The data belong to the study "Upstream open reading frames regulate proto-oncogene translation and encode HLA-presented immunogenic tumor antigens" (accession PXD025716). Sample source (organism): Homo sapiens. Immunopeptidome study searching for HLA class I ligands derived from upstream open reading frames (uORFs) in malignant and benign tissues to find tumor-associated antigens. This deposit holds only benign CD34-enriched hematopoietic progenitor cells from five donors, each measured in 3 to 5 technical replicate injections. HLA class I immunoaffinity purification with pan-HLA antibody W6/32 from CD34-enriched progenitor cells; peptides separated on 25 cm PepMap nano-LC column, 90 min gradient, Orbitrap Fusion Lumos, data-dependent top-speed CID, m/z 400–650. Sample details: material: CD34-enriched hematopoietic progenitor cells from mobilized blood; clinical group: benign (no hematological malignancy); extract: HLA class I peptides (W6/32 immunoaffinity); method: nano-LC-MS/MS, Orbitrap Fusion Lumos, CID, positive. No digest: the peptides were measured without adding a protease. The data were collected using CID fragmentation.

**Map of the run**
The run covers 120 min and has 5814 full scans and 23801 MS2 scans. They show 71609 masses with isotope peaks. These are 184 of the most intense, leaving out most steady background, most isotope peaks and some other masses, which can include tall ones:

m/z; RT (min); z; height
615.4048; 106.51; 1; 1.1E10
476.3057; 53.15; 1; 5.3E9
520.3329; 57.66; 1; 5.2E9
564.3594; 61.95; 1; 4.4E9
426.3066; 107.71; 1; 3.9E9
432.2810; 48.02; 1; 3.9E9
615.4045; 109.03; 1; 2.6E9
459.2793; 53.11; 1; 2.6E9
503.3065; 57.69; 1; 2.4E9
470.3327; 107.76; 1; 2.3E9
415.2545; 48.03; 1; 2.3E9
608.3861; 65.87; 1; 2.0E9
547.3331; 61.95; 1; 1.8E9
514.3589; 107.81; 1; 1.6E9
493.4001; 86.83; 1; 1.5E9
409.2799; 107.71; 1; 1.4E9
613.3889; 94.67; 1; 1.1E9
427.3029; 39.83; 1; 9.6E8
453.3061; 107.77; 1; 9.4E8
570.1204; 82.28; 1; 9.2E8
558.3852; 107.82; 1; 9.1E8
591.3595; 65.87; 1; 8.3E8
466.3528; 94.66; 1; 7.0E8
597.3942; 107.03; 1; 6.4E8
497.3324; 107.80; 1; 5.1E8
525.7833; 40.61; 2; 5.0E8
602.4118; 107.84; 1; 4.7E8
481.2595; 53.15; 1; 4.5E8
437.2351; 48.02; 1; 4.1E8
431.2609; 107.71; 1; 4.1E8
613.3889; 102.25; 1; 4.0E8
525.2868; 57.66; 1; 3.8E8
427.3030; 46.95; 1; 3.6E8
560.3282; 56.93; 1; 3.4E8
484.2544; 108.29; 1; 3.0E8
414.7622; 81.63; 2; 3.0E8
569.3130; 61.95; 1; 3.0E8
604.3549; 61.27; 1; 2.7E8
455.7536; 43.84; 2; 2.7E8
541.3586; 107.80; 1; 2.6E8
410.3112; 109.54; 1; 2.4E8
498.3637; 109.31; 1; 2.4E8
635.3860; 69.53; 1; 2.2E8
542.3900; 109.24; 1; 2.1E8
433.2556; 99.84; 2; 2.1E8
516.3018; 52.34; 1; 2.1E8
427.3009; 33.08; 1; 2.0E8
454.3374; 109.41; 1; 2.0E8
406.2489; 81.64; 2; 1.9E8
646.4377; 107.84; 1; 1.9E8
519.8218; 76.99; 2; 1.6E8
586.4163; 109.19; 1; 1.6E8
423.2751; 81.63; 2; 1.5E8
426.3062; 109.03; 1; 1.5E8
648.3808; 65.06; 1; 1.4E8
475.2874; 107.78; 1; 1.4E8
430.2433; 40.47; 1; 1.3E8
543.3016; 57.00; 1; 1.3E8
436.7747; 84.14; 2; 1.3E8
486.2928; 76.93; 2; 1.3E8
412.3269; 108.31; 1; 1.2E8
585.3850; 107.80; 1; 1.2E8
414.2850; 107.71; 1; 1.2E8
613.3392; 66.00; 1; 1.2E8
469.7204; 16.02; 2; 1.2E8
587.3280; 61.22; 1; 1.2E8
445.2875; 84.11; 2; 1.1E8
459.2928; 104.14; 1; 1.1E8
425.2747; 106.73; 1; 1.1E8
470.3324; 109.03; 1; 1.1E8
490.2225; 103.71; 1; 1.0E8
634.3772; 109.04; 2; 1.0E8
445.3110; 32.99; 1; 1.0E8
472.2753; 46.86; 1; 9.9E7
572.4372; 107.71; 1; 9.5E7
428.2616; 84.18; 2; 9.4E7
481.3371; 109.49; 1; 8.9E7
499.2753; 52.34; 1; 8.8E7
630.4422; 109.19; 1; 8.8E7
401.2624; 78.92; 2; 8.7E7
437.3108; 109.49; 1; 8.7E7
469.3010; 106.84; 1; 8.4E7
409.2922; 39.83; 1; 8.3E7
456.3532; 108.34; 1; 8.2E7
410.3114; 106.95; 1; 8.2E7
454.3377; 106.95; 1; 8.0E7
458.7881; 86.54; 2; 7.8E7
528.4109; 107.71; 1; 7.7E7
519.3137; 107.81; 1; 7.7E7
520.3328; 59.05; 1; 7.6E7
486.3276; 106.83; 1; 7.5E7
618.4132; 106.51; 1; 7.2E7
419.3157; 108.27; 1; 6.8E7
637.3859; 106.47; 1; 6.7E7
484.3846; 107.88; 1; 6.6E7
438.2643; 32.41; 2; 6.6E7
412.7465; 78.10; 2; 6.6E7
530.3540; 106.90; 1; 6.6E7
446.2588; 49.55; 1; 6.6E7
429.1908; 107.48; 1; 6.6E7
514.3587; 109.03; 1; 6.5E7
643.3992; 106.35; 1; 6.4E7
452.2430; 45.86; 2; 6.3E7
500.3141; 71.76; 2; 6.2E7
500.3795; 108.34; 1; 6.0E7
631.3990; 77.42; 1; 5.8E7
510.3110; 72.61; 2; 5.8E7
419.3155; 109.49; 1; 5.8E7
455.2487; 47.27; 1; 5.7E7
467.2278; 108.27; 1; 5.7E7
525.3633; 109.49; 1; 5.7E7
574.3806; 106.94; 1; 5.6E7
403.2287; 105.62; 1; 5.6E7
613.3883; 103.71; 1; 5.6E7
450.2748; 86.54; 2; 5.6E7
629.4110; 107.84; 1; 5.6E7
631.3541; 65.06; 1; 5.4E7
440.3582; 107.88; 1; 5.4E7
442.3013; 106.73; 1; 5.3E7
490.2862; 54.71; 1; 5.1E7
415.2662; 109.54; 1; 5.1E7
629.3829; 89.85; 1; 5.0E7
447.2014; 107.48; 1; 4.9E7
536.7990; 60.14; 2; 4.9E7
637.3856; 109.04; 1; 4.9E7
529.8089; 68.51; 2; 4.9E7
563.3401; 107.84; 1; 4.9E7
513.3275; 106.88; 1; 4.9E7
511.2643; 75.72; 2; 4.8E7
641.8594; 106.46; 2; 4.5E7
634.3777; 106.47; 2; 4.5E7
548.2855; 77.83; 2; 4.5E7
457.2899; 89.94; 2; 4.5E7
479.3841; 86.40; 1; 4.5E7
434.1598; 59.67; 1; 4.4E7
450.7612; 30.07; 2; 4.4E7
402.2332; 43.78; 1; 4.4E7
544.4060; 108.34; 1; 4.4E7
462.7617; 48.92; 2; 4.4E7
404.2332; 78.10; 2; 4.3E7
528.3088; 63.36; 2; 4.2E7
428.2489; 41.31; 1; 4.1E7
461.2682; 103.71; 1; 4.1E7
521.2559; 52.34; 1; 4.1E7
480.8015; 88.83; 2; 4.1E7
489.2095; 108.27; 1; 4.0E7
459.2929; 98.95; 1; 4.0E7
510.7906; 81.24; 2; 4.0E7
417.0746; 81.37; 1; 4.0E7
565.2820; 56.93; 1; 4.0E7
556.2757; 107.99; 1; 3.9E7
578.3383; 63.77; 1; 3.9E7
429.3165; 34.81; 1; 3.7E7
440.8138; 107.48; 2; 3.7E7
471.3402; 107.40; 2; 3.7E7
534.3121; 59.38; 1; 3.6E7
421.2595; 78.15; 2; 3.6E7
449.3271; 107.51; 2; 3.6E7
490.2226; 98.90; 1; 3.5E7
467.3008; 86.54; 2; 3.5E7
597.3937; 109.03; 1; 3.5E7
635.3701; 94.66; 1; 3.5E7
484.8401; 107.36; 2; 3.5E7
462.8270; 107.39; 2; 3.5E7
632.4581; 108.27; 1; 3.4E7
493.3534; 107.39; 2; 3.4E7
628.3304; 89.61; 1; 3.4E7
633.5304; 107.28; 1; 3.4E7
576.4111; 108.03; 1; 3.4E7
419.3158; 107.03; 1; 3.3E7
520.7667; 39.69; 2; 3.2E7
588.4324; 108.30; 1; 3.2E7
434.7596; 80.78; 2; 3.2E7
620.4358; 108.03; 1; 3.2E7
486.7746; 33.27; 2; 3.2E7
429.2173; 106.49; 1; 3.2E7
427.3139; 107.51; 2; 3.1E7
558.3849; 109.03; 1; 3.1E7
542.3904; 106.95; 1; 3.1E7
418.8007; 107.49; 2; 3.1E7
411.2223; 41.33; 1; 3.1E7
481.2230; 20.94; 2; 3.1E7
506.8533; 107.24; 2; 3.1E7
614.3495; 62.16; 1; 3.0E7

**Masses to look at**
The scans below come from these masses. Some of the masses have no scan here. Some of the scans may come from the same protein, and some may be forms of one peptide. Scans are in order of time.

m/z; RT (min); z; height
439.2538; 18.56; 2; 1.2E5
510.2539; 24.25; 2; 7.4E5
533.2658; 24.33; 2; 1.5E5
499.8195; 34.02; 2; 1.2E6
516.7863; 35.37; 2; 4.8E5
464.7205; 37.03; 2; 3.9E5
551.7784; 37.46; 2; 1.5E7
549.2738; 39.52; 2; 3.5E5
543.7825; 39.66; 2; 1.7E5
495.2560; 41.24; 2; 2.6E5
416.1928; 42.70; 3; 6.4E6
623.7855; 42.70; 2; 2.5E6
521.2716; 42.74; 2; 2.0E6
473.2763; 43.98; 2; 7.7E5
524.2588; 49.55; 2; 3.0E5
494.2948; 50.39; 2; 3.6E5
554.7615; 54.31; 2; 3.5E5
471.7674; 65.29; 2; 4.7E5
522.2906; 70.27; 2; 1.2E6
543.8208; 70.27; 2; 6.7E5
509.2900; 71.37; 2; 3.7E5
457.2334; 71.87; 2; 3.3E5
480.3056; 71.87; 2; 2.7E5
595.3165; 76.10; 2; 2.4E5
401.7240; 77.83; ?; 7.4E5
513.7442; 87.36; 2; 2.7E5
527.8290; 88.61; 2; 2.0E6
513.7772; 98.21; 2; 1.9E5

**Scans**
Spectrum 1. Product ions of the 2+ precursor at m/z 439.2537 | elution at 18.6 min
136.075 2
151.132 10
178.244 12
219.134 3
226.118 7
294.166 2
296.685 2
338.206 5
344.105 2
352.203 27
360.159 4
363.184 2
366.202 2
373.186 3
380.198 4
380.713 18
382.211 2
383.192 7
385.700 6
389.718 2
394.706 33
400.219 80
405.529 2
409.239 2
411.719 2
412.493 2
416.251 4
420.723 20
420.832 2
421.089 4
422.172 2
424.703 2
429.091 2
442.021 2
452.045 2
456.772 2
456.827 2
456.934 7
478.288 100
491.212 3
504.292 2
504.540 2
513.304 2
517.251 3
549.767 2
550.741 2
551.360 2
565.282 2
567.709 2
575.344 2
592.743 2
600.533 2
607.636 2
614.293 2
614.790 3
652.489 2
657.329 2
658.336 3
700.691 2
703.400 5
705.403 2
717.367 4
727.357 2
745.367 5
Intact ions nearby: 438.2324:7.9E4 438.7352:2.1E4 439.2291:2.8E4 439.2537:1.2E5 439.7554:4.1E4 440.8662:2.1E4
Annotation: [(400.219, "y4"), (513.304, "y5"), (294.166, "b2"), (478.288, "b4"), (575.344, "b5"), (703.400, "b6"), (352.203, "b6++"), (380.713, "b7++"), (382.211, "y4-H2O"), (383.192, "y4-NH3"), (226.118, "internal-PQ")]
Candidate: HRAIPQGV (confidence 0.99)

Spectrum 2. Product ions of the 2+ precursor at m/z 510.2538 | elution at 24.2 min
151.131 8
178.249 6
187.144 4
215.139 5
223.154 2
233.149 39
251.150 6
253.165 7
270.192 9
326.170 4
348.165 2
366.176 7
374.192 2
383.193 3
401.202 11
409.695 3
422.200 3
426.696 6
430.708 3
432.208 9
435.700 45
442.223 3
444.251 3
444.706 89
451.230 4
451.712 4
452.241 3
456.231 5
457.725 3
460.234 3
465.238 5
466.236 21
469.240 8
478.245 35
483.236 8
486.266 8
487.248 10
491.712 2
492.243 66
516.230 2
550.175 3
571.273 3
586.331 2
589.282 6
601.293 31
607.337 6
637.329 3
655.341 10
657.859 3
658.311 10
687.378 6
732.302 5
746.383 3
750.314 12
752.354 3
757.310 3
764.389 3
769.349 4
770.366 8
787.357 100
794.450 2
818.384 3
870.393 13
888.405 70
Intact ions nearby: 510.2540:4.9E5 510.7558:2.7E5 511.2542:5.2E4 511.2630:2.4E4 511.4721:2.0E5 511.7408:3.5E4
Annotation: [(233.149, "y2"), (750.314, "y7"), (270.192, "b2"), (486.266, "b4"), (601.293, "b5"), (658.311, "b6"), (787.357, "b7"), (888.405, "b8"), (444.706, "b8++"), (215.139, "y2-H2O"), (401.202, "y4-H2O"), (516.230, "y5-H2O"), (732.302, "y7-H2O"), (253.165, "b2-NH3"), (469.240, "b4-NH3"), (769.349, "b7-H2O"), (870.393, "b8-H2O"), (435.700, "b8-H2O++")]
Candidate: IRSEDGETL (confidence 0.99)
Probable second peptide in the scan: HLDPSLTHT (2+, m/z 510.76): b2 251.150, b3 366.176, y6 655.341, b7 764.389, y7 770.366

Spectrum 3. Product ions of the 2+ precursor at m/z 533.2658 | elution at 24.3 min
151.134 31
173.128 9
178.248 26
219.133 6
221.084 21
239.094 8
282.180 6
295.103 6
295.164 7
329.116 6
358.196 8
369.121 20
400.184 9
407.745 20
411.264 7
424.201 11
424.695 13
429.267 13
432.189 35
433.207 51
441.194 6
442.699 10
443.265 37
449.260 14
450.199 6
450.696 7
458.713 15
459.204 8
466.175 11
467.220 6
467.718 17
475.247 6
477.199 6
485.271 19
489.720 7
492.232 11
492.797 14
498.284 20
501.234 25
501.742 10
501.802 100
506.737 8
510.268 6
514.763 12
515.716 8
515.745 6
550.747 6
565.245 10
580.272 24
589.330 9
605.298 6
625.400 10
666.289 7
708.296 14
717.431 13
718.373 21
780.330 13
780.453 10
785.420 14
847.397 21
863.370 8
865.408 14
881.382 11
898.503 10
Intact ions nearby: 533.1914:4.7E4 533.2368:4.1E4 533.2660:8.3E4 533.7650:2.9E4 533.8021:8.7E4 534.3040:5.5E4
Annotation: [(219.133, "y2"), (589.330, "y5"), (718.373, "y6"), (865.408, "y7"), (433.207, "y7++"), (477.199, "b4"), (605.298, "b5"), (847.397, "b7"), (424.201, "b7++"), (467.718, "b8++"), (424.695, "y7-NH3++"), (458.713, "b8-H2O++"), (459.204, "b8-NH3++"), (173.128, "a2")]
Candidate: SLM(ox)EKNQSL (confidence 0.99)
Probable second peptide in the scan: APLKSKM(ox)IY (2+, m/z 533.80): b3 282.180, y2 295.164, b6 625.400, y6 785.420, y7 898.503

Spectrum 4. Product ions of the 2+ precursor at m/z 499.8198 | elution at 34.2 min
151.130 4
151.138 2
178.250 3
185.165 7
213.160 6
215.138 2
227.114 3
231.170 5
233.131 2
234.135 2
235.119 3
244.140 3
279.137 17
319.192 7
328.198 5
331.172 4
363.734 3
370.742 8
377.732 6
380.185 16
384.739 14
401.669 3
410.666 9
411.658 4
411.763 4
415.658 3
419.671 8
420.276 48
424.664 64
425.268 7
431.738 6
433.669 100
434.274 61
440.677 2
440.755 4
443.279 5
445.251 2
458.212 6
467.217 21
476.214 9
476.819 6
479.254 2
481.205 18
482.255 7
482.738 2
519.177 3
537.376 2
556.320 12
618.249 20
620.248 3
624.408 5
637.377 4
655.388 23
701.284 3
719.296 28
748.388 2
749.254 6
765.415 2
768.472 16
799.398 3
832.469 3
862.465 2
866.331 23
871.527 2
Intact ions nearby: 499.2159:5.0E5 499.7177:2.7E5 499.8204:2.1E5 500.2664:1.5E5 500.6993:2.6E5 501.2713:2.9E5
Annotation: [(231.170, "y2"), (244.140, "b2"), (331.172, "b3"), (556.320, "b5"), (655.388, "b6"), (328.198, "b6++"), (768.472, "b7"), (384.739, "b7++"), (434.274, "b8++"), (213.160, "y2-H2O"), (227.114, "b2-NH3"), (637.377, "b6-H2O"), (319.192, "b6-H2O++"), (425.268, "b8-H2O++"), (537.376, "internal-PKVLV")]
Candidate: SRSPKVLVL (confidence 0.99)

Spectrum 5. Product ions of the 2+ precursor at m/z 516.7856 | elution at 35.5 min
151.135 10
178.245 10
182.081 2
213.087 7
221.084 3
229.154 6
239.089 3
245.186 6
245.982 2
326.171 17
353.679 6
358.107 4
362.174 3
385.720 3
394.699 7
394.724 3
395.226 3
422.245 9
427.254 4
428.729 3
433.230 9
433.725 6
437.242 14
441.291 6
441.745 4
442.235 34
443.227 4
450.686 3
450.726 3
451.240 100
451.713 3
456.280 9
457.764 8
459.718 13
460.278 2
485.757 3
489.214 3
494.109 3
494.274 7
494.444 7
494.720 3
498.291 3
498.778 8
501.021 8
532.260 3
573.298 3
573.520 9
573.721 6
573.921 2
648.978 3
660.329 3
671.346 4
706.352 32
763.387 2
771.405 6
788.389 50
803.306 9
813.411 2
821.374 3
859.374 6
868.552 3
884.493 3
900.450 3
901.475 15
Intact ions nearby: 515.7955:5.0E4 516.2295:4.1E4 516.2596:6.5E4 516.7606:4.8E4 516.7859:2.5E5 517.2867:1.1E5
Annotation: [(245.186, "y2"), (460.278, "y4"), (763.387, "y7"), (573.298, "b5"), (660.329, "b6"), (788.389, "b7"), (394.699, "b7++"), (901.475, "b8"), (451.240, "b8++"), (442.235, "b8-H2O++")]
Candidate: IRSDTSQIL (confidence 0.95)

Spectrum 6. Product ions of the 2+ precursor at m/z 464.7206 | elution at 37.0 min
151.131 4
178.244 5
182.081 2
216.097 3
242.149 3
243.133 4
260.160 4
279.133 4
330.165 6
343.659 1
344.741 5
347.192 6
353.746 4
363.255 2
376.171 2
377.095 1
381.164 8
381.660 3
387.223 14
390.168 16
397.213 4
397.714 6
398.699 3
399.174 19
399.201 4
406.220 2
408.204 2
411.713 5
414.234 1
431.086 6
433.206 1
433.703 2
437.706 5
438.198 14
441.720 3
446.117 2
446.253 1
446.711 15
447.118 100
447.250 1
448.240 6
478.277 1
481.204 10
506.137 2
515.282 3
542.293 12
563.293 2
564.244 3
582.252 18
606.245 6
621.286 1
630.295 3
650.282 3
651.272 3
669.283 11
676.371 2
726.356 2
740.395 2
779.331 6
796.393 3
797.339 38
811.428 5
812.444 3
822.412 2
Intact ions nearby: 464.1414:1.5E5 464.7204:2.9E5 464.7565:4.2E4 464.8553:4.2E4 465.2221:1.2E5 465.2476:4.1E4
Annotation: [(260.160, "y2"), (347.192, "y3"), (448.240, "y4"), (481.204, "b4"), (582.252, "b5"), (669.283, "b6"), (797.339, "b7"), (399.174, "b7++"), (242.149, "y2-H2O"), (243.133, "y2-NH3"), (330.165, "y3-NH3"), (398.699, "y7-NH3++"), (564.244, "b5-H2O"), (651.272, "b6-H2O"), (779.331, "b7-H2O"), (390.168, "b7-H2O++")]
Candidate: DHDITSQL (confidence 0.95)

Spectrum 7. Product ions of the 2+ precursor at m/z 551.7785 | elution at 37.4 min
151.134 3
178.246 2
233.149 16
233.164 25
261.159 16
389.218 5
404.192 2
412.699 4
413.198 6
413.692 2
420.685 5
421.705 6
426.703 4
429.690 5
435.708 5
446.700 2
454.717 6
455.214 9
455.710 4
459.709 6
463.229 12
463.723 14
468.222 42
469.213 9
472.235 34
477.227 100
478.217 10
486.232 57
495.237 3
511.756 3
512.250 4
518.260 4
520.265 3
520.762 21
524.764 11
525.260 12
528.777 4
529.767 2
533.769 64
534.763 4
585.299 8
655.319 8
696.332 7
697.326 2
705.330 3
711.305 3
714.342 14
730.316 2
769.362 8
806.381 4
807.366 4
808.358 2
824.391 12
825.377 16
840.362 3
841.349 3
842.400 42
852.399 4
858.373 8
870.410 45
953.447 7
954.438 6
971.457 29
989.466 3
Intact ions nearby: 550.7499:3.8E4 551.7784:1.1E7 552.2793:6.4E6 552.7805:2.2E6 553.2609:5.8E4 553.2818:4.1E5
Annotation: [(233.149, "y2"), (585.299, "y5"), (714.342, "y6"), (842.400, "y7"), (421.705, "y7++"), (261.159, "b2"), (389.218, "b3"), (518.260, "b4"), (655.319, "b5"), (769.362, "b6"), (870.410, "b7"), (435.708, "b7++"), (971.457, "b8"), (486.232, "b8++"), (696.332, "y6-H2O"), (824.391, "y7-H2O"), (825.377, "y7-NH3"), (412.699, "y7-H2O++"), (852.399, "b7-H2O"), (426.703, "b7-H2O++"), (953.447, "b8-H2O"), (954.438, "b8-NH3"), (477.227, "b8-H2O++"), (233.164, "a2")]
Candidate: FLQEHNTTL (confidence 0.98)

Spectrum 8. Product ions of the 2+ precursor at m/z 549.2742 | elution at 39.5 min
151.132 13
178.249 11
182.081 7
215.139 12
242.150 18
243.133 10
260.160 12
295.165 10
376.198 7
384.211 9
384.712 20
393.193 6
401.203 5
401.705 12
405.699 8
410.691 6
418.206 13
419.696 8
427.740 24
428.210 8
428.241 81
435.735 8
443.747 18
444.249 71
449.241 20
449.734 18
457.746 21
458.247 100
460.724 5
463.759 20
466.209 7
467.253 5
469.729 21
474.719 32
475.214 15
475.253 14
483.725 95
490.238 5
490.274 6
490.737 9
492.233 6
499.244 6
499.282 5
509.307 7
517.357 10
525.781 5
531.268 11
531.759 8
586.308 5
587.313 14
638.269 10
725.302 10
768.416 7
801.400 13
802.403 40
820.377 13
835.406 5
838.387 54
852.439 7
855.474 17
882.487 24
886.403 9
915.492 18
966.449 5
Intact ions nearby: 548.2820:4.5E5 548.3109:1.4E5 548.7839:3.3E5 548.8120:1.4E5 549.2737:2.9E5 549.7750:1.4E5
Annotation: [(260.160, "y2"), (638.269, "b6"), (725.302, "b7"), (838.387, "b8"), (419.696, "b8++"), (966.449, "b9"), (483.725, "b9++"), (242.150, "y2-H2O"), (243.133, "y2-NH3"), (820.377, "b8-H2O"), (410.691, "b8-H2O++"), (474.719, "b9-H2O++"), (475.214, "b9-NH3++")]
Candidate: MPNHSASIQL (confidence 0.90)

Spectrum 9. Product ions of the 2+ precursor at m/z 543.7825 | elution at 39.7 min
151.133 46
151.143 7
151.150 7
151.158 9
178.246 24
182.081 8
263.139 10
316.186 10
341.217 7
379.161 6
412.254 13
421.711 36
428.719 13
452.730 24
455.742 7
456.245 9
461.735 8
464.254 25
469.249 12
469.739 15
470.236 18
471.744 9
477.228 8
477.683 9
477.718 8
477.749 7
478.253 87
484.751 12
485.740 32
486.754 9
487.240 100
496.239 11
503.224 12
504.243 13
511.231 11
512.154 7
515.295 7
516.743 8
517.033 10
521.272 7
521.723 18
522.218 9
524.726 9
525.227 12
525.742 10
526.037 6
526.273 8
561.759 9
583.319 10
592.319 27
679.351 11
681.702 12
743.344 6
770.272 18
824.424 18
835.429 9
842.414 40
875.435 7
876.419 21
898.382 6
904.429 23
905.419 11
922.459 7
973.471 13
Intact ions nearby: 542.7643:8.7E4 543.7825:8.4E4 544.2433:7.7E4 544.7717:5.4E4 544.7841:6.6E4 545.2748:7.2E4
Annotation: [(263.139, "y2"), (504.243, "y5"), (876.419, "y8"), (973.471, "y9"), (487.240, "y9++"), (583.319, "b5"), (824.424, "b8"), (452.730, "b9-NH3++"), (470.236, "internal-PTRD")]
Candidate: IPTRDPSGPF (confidence 0.90)

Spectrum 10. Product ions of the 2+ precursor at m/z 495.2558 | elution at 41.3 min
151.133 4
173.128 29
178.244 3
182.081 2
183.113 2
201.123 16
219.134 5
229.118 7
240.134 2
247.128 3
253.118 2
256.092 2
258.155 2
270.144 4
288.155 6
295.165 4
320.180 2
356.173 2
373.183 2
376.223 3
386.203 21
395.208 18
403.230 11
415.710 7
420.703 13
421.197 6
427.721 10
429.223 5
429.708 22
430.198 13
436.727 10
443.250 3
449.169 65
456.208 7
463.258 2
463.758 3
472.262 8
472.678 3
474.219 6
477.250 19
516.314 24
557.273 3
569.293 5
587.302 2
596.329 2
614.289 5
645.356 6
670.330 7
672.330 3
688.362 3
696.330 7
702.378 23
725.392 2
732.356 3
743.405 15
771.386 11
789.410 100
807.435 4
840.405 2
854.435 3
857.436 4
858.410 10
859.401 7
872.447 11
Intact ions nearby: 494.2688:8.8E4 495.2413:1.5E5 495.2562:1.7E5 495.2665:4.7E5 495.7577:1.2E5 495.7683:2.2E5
Annotation: [(376.223, "y3"), (732.356, "y7"), (258.155, "b2"), (373.183, "b3"), (557.273, "b5"), (614.289, "b6"), (356.173, "b7++"), (858.410, "b8"), (429.708, "b8++"), (840.405, "b8-H2O"), (420.703, "b8-H2O++"), (421.197, "b8-NH3++")]
Candidate: TRDPSGPFL (confidence 0.90)
Probable second peptide in the scan: SLSGELREV (2+, m/z 495.27): b2 201.123, y2 247.128, b3 288.155, y3 403.230, b5 474.219, y4 516.314, b6 587.302, y5 645.356, y6 702.378, b7 743.405, y7 789.410, b8 872.447

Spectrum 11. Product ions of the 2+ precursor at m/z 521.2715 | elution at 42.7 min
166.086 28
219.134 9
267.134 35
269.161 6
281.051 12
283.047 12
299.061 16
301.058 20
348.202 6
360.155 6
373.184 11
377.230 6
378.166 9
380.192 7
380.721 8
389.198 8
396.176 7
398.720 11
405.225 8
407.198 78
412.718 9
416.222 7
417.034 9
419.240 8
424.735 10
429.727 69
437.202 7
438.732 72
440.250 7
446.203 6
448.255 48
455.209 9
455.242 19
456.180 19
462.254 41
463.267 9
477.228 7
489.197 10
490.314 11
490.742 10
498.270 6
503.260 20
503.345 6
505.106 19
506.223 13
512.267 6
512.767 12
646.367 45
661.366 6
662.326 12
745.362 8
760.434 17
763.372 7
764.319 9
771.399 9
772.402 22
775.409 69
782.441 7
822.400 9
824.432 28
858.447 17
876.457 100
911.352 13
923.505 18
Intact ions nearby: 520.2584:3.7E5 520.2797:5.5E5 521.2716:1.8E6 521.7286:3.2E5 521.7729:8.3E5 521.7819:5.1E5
Annotation: [(166.086, "y1"), (267.134, "y2"), (396.176, "y3"), (348.202, "b3"), (419.240, "b4"), (646.367, "b6"), (775.409, "b7"), (876.457, "b8"), (438.732, "b8++"), (378.166, "y3-H2O"), (506.223, "y4-H2O"), (407.198, "y7-H2O++"), (858.447, "b8-H2O"), (429.727, "b8-H2O++"), (512.267, "parent-H2O++"), (405.225, "internal-PHAV"), (662.326, "internal-PHAVQE")]
Candidate: LPHAVQETF (confidence 0.99)

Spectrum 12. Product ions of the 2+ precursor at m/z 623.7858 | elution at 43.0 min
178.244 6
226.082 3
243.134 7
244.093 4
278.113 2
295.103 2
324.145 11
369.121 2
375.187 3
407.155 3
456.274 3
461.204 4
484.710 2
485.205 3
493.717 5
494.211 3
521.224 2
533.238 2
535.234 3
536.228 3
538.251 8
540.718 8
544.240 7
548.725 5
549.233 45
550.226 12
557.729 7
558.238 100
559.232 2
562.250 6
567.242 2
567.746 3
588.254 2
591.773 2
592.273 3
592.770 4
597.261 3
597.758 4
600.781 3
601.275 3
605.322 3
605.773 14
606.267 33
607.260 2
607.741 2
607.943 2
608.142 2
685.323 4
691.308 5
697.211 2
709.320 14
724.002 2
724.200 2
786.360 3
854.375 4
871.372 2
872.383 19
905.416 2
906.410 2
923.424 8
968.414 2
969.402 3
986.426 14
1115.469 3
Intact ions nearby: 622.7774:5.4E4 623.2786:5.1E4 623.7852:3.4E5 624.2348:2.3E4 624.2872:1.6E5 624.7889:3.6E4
Annotation: [(375.187, "y3"), (538.251, "y4"), (685.323, "y5"), (786.360, "y6"), (923.424, "y7"), (324.145, "b2"), (461.204, "b3"), (562.250, "b4"), (709.320, "b5"), (872.383, "b6"), (986.426, "b7"), (493.717, "b7++"), (1115.469, "b8"), (558.238, "b8++"), (243.134, "y2-H2O"), (521.224, "y4-NH3"), (905.416, "y7-H2O"), (544.240, "b4-H2O"), (691.308, "b5-H2O"), (854.375, "b6-H2O"), (968.414, "b7-H2O"), (969.402, "b7-NH3"), (484.710, "b7-H2O++"), (485.205, "b7-NH3++"), (549.233, "b8-H2O++"), (226.082, "internal-NE-H2O"), (244.093, "internal-NE"), (278.113, "internal-YN"), (407.155, "internal-YNE")]
Candidate: WHHTFYNEL (confidence 0.99)

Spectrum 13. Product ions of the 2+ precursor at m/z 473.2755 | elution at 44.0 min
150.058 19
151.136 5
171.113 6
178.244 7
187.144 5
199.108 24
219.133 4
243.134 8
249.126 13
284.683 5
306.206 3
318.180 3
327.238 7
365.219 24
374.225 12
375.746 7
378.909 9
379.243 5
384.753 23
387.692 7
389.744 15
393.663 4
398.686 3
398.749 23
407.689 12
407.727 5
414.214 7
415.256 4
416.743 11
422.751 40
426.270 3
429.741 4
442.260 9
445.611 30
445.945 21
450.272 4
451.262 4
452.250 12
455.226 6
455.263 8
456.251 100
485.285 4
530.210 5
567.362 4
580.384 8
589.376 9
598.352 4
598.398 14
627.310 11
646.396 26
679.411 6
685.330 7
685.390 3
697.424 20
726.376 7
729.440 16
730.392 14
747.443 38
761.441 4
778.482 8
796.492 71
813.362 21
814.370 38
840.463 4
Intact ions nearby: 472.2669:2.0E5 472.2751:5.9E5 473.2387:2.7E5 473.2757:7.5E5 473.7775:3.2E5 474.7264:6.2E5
Annotation: [(150.058, "y1"), (249.126, "y2"), (589.376, "y5"), (646.396, "y6"), (747.443, "y7"), (374.225, "y7++"), (422.751, "y8++"), (199.108, "b2"), (598.352, "b6"), (697.424, "b7"), (796.492, "b8"), (398.749, "b8++"), (365.219, "y7-H2O++"), (452.250, "b5-H2O"), (679.411, "b7-H2O"), (778.482, "b8-H2O"), (389.744, "b8-H2O++"), (171.113, "a2"), (327.238, "internal-KVV")]
Candidate: TPTGIKVVM (confidence 0.99)

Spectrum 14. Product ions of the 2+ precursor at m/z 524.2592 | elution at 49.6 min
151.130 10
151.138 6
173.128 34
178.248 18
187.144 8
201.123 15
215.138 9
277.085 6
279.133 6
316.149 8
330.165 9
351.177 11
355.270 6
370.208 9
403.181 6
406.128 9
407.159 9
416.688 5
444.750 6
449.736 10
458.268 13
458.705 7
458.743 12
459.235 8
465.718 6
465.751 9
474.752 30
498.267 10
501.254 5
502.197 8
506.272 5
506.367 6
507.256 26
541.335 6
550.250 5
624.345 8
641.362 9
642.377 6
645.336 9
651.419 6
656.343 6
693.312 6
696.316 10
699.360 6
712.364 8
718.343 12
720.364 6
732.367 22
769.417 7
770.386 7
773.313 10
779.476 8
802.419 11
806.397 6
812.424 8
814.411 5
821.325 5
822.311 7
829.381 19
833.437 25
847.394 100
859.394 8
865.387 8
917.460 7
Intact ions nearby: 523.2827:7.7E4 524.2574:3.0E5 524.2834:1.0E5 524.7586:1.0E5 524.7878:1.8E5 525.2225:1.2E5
Annotation: [(370.208, "y3"), (498.267, "y4"), (645.336, "y5"), (732.367, "y6"), (847.394, "y7"), (201.123, "b2"), (316.149, "b3"), (403.181, "b4"), (550.250, "b5"), (829.381, "y7-H2O"), (173.128, "a2")]
Candidate: SLDSFQTHL (confidence 0.99)

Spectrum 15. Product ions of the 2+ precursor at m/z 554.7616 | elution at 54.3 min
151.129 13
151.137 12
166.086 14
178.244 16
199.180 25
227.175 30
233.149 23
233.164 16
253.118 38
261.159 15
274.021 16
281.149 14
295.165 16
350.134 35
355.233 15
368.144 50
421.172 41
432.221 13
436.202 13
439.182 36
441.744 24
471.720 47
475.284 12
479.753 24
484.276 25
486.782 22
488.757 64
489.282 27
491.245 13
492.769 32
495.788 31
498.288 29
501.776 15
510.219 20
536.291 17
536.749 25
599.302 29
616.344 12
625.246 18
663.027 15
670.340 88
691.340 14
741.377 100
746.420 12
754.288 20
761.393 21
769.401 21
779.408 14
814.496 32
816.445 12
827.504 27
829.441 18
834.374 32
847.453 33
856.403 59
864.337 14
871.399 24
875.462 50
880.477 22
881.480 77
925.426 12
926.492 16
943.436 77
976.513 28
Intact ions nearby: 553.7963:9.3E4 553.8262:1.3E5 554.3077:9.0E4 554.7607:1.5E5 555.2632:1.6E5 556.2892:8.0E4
Annotation: [(166.086, "y1"), (253.118, "y2"), (368.144, "y3"), (439.182, "y4"), (510.219, "y5"), (625.246, "y6"), (754.288, "y7"), (227.175, "b2"), (355.233, "b3"), (484.276, "b4"), (599.302, "b5"), (670.340, "b6"), (741.377, "b7"), (856.403, "b8"), (943.436, "b9"), (350.134, "y3-H2O"), (421.172, "y4-H2O"), (864.337, "y8-H2O"), (925.426, "b9-H2O"), (199.180, "a2")]
Candidate: ILQEDAADSF (confidence 0.99)
Probable second peptide in the scan: FLIRESETL (2+, m/z 554.31): y2 233.149, b2 261.159, b6 746.420, y7 847.453, b7 875.462, b8 976.513

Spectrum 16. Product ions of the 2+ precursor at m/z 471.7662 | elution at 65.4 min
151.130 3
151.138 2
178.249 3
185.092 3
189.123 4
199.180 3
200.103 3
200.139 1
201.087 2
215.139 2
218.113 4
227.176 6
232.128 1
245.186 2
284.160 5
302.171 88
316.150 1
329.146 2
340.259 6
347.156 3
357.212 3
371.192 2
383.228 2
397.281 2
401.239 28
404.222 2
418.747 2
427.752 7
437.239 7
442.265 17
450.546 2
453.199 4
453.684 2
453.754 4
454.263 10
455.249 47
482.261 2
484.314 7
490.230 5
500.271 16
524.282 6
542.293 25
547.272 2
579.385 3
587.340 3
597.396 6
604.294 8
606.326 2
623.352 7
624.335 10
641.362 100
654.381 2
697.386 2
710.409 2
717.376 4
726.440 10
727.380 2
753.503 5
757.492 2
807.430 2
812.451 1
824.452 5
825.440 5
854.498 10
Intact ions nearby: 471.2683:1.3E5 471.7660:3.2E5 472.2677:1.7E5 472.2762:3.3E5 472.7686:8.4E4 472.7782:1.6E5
Annotation: [(302.171, "y3"), (401.239, "y4"), (542.293, "b5"), (641.362, "b6"), (825.440, "b8"), (284.160, "y3-H2O"), (383.228, "y4-H2O"), (697.386, "y7-H2O"), (524.282, "b5-H2O"), (623.352, "b6-H2O"), (624.335, "b6-NH3"), (807.430, "b8-H2O"), (200.139, "a2"), (185.092, "internal-PS")]
Candidate: NLNSIVPSV (confidence 0.90)
Probable second peptide in the scan: LLIGSLEQA (2+, m/z 472.28): y2 218.113, b2 227.176, b3 340.259, y3 347.156, b4 397.281, b5 484.314, y5 547.272, b6 597.396, y6 604.294, y7 717.376, b7 726.440, b8 854.498

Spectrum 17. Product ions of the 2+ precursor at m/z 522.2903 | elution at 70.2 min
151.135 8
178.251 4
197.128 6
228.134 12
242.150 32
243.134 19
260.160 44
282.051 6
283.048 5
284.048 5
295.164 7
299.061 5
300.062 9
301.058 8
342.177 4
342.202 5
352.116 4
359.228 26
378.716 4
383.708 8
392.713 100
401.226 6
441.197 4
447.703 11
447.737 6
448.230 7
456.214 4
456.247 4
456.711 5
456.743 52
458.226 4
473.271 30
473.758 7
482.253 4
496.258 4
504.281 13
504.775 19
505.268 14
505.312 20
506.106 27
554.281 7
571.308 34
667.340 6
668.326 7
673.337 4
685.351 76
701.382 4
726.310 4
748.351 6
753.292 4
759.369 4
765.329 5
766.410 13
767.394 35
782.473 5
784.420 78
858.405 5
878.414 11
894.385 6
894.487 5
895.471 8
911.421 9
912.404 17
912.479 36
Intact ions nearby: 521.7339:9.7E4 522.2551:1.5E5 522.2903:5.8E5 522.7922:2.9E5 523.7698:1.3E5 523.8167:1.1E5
Annotation: [(260.160, "y2"), (359.228, "y3"), (473.271, "y4"), (701.382, "y6"), (242.150, "b2"), (458.226, "b4"), (571.308, "b5"), (685.351, "b6"), (784.420, "b7"), (912.479, "b8"), (243.134, "y2-NH3"), (342.202, "y3-NH3"), (456.247, "y4-NH3"), (441.197, "b4-NH3"), (554.281, "b5-NH3"), (667.340, "b6-H2O"), (668.326, "b6-NH3"), (766.410, "b7-H2O"), (767.394, "b7-NH3"), (228.134, "internal-LN"), (342.177, "internal-NVQ")]
Candidate: QLTDLNVQL (confidence 0.99)

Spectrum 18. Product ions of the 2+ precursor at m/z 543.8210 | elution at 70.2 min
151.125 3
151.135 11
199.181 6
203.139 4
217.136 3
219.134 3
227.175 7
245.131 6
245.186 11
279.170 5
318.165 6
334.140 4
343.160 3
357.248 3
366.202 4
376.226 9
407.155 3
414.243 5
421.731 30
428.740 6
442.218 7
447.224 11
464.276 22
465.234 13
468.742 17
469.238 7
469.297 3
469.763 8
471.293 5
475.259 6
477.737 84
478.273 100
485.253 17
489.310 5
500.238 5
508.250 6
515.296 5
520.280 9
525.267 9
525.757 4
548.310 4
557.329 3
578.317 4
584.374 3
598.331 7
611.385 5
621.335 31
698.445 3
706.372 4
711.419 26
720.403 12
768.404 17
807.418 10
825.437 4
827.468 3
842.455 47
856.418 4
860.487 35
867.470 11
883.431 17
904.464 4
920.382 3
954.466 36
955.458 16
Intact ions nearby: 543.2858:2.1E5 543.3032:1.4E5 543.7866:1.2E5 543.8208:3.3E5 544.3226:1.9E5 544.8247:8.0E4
Annotation: [(245.186, "y2"), (376.226, "y3"), (489.310, "y4"), (598.331, "b5"), (711.419, "b6"), (842.455, "b7"), (421.731, "b7++"), (478.273, "b8++"), (227.175, "y2-H2O"), (469.763, "b8-NH3++")]
Candidate: QRDVVIMLL (confidence 0.95)

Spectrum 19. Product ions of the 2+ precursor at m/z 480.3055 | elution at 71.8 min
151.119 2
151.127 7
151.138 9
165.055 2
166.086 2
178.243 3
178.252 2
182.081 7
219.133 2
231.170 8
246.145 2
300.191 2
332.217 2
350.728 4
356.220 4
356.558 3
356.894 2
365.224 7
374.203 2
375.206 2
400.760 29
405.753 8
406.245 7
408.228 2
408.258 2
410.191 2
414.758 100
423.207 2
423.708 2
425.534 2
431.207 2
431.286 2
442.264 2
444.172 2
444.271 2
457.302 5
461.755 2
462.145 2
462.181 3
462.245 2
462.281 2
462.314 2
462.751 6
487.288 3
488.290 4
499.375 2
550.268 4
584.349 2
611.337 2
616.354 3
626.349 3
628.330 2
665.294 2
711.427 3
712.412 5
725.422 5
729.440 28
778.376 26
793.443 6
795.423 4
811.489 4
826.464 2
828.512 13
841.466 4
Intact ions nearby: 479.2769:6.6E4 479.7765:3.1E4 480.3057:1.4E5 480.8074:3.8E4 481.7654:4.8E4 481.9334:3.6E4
Annotation: [(231.170, "y2"), (462.281, "b4"), (616.354, "b6"), (729.440, "b7"), (828.512, "b8"), (414.758, "b8++"), (444.271, "b4-H2O"), (711.427, "b7-H2O"), (712.412, "b7-NH3"), (356.220, "b7-H2O++"), (811.489, "b8-NH3"), (405.753, "b8-H2O++"), (406.245, "b8-NH3++")]
Candidate: VHKPGPIVL (confidence 0.95)

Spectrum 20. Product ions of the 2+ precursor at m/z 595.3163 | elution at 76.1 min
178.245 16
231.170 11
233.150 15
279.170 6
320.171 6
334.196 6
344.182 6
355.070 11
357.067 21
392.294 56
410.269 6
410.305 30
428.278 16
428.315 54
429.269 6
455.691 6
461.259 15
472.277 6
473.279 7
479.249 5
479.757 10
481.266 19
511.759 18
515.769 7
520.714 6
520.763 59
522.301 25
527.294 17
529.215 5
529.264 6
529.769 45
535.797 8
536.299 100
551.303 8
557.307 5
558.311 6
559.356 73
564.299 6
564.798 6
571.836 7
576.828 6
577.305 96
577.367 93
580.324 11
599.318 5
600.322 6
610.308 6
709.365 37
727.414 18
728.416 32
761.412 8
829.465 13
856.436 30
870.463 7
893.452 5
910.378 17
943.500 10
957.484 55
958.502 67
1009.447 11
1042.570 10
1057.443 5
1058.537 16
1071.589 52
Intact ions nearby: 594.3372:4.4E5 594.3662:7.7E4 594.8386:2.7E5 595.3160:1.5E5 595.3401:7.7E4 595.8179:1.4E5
Annotation: [(233.150, "y2"), (334.196, "y3"), (481.266, "y4"), (610.308, "y5"), (870.463, "y7"), (320.171, "b2"), (580.324, "b4"), (709.365, "b5"), (856.436, "b6"), (957.484, "b7"), (479.249, "b7++"), (1058.537, "b8"), (529.769, "b8++"), (520.763, "b8-H2O++")]
Candidate: YRFLEFTTL (confidence 0.99)

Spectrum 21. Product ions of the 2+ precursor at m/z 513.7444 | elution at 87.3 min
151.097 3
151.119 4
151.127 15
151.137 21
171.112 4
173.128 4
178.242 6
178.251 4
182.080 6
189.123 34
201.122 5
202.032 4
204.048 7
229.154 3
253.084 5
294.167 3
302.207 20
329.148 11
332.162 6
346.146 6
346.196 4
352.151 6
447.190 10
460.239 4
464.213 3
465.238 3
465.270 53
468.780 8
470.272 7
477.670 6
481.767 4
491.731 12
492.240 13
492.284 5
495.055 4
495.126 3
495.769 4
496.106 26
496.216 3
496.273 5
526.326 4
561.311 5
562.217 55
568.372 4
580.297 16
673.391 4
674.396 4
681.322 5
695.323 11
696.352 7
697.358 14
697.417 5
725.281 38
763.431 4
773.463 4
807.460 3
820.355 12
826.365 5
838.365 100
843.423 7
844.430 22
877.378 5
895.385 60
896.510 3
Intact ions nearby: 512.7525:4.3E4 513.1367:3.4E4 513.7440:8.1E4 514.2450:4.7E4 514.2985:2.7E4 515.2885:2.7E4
Annotation: [(189.123, "y2"), (302.207, "y3"), (465.270, "y4"), (580.297, "y5"), (695.323, "y6"), (826.365, "y7"), (201.122, "b2"), (332.162, "b3"), (447.190, "b4"), (562.217, "b5"), (725.281, "b6"), (838.365, "b7"), (895.385, "b8"), (171.112, "y2-H2O"), (820.355, "b7-H2O"), (877.378, "b8-H2O"), (173.128, "a2")]
Candidate: SLMDDYLGL (confidence 0.99)

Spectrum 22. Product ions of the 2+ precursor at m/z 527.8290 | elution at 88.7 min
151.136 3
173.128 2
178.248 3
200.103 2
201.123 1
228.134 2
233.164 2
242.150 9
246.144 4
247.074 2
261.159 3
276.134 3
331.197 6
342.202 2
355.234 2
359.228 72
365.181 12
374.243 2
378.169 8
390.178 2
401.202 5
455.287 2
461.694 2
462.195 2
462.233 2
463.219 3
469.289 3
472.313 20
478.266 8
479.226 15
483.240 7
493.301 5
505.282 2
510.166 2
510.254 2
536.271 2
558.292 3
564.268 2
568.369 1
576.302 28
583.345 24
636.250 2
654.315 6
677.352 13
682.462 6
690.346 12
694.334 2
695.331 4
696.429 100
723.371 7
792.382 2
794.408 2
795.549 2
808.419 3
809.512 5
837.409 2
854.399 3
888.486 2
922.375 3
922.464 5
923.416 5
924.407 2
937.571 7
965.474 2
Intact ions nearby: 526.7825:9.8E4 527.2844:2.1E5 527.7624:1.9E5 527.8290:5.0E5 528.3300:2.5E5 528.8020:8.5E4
Annotation: [(246.144, "y2"), (359.228, "y3"), (472.313, "y4"), (355.234, "b3"), (583.345, "b5"), (696.429, "b6"), (809.512, "b7"), (937.571, "b8"), (228.134, "y2-H2O"), (342.202, "y3-NH3"), (455.287, "y4-NH3"), (568.369, "y5-NH3"), (242.150, "internal-LQ")]
Candidate: LLQDIILQV (confidence 0.95)
Probable second peptide in the scan: SLFDLNFQA (2+, m/z 527.76): b2 201.123, y3 365.181, b4 463.219, y4 479.226, b5 576.302, b6 690.346, b7 837.409, y7 854.399, b8 965.474

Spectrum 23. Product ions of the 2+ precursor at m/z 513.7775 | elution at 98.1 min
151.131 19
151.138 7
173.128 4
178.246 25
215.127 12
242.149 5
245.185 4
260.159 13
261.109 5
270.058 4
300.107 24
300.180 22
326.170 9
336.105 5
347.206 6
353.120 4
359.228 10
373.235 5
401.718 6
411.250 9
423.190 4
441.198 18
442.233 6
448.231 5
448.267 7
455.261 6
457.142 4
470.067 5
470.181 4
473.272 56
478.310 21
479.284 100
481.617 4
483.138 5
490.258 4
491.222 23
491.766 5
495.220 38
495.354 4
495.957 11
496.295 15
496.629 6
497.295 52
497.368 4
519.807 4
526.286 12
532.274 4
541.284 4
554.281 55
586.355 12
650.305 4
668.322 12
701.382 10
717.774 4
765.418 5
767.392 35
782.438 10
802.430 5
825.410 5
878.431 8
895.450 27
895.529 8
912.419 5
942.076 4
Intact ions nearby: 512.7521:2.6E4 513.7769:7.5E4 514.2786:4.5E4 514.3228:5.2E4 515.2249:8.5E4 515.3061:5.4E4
Relative to scan 17, this peptide measures about 17.03 Da lighter. Shared peaks include scan 17's y2, y3, y4 and y6. Shifted by that mass: scan 17's b4 to 441.198, b5 to 554.281, b6 to 668.322, b7 to 767.392, b8 to 895.450.
Annotation: [(260.159, "y2"), (359.228, "y3"), (473.272, "y4"), (586.355, "y5"), (701.382, "y6"), (802.430, "y7"), (326.170, "b3"), (441.198, "b4"), (554.281, "b5"), (668.322, "b6"), (767.392, "b7"), (895.450, "b8"), (242.149, "y2-H2O"), (455.261, "y4-H2O"), (423.190, "b4-H2O"), (878.431, "b8-NH3"), (526.286, "a5"), (442.233, "internal-DLNV")]
Candidate: (pyro)-QLTDLNVQL (confidence 0.98)

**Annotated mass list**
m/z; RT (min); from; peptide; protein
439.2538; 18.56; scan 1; HRAIPQGV; LARP4
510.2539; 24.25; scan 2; IRSEDGETL; RAB37
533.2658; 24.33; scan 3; SLM(ox)EKNQSL; KIF4A (or a close relative)
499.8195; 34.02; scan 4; SRSPKVLVL; DDX50
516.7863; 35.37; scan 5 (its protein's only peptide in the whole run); IRSDTSQIL; BCAS4 (rests on one peptide)
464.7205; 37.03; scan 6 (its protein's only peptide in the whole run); DHDITSQL; TBC1D31 (rests on one peptide)
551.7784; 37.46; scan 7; FLQEHNTTL; CCDC88C
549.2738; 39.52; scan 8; MPNHSASIQL; AP3D1
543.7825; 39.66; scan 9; IPTRDPSGPF; EEFSEC
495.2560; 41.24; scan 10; TRDPSGPFL; EEFSEC
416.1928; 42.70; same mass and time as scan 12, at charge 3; WHHTFYNEL; ACTB (or a close relative)
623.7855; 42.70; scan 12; WHHTFYNEL; ACTB (or a close relative)
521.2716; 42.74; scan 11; LPHAVQETF; RB1
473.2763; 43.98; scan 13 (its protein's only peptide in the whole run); TPTGIKVVM; TRAPPC1 (rests on one peptide)
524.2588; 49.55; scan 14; SLDSFQTHL; ZNF521
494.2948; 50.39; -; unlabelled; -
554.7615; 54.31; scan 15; ILQEDAADSF; MYO1F
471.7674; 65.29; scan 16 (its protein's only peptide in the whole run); NLNSIVPSV; IREB2 (rests on one peptide)
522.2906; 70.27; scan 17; QLTDLNVQL; GOLGA4
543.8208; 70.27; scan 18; QRDVVIMLL; RAB37
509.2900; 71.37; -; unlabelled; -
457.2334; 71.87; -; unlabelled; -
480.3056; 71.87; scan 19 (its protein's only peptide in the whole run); VHKPGPIVL; DVL2 (rests on one peptide)
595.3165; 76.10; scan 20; YRFLEFTTL; RFTN1
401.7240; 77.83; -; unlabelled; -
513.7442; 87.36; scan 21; SLMDDYLGL; POLR2G
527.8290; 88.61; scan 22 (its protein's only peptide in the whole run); LLQDIILQV; FBXL3 (rests on one peptide)
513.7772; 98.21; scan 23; (pyro)-QLTDLNVQL; GOLGA4

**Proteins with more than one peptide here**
- Scans 2 and 18: 2 peptides of Ras-related protein Rab-37 (RAB37, Q96AX2). These scans cover residues 133-141 and 153-161 of its 223 residues.
- Scans 9 and 10: 2 peptides of Selenocysteine-specific elongation factor (EEFSEC, P57772). These scans cover residues 215-225 of its 596 residues.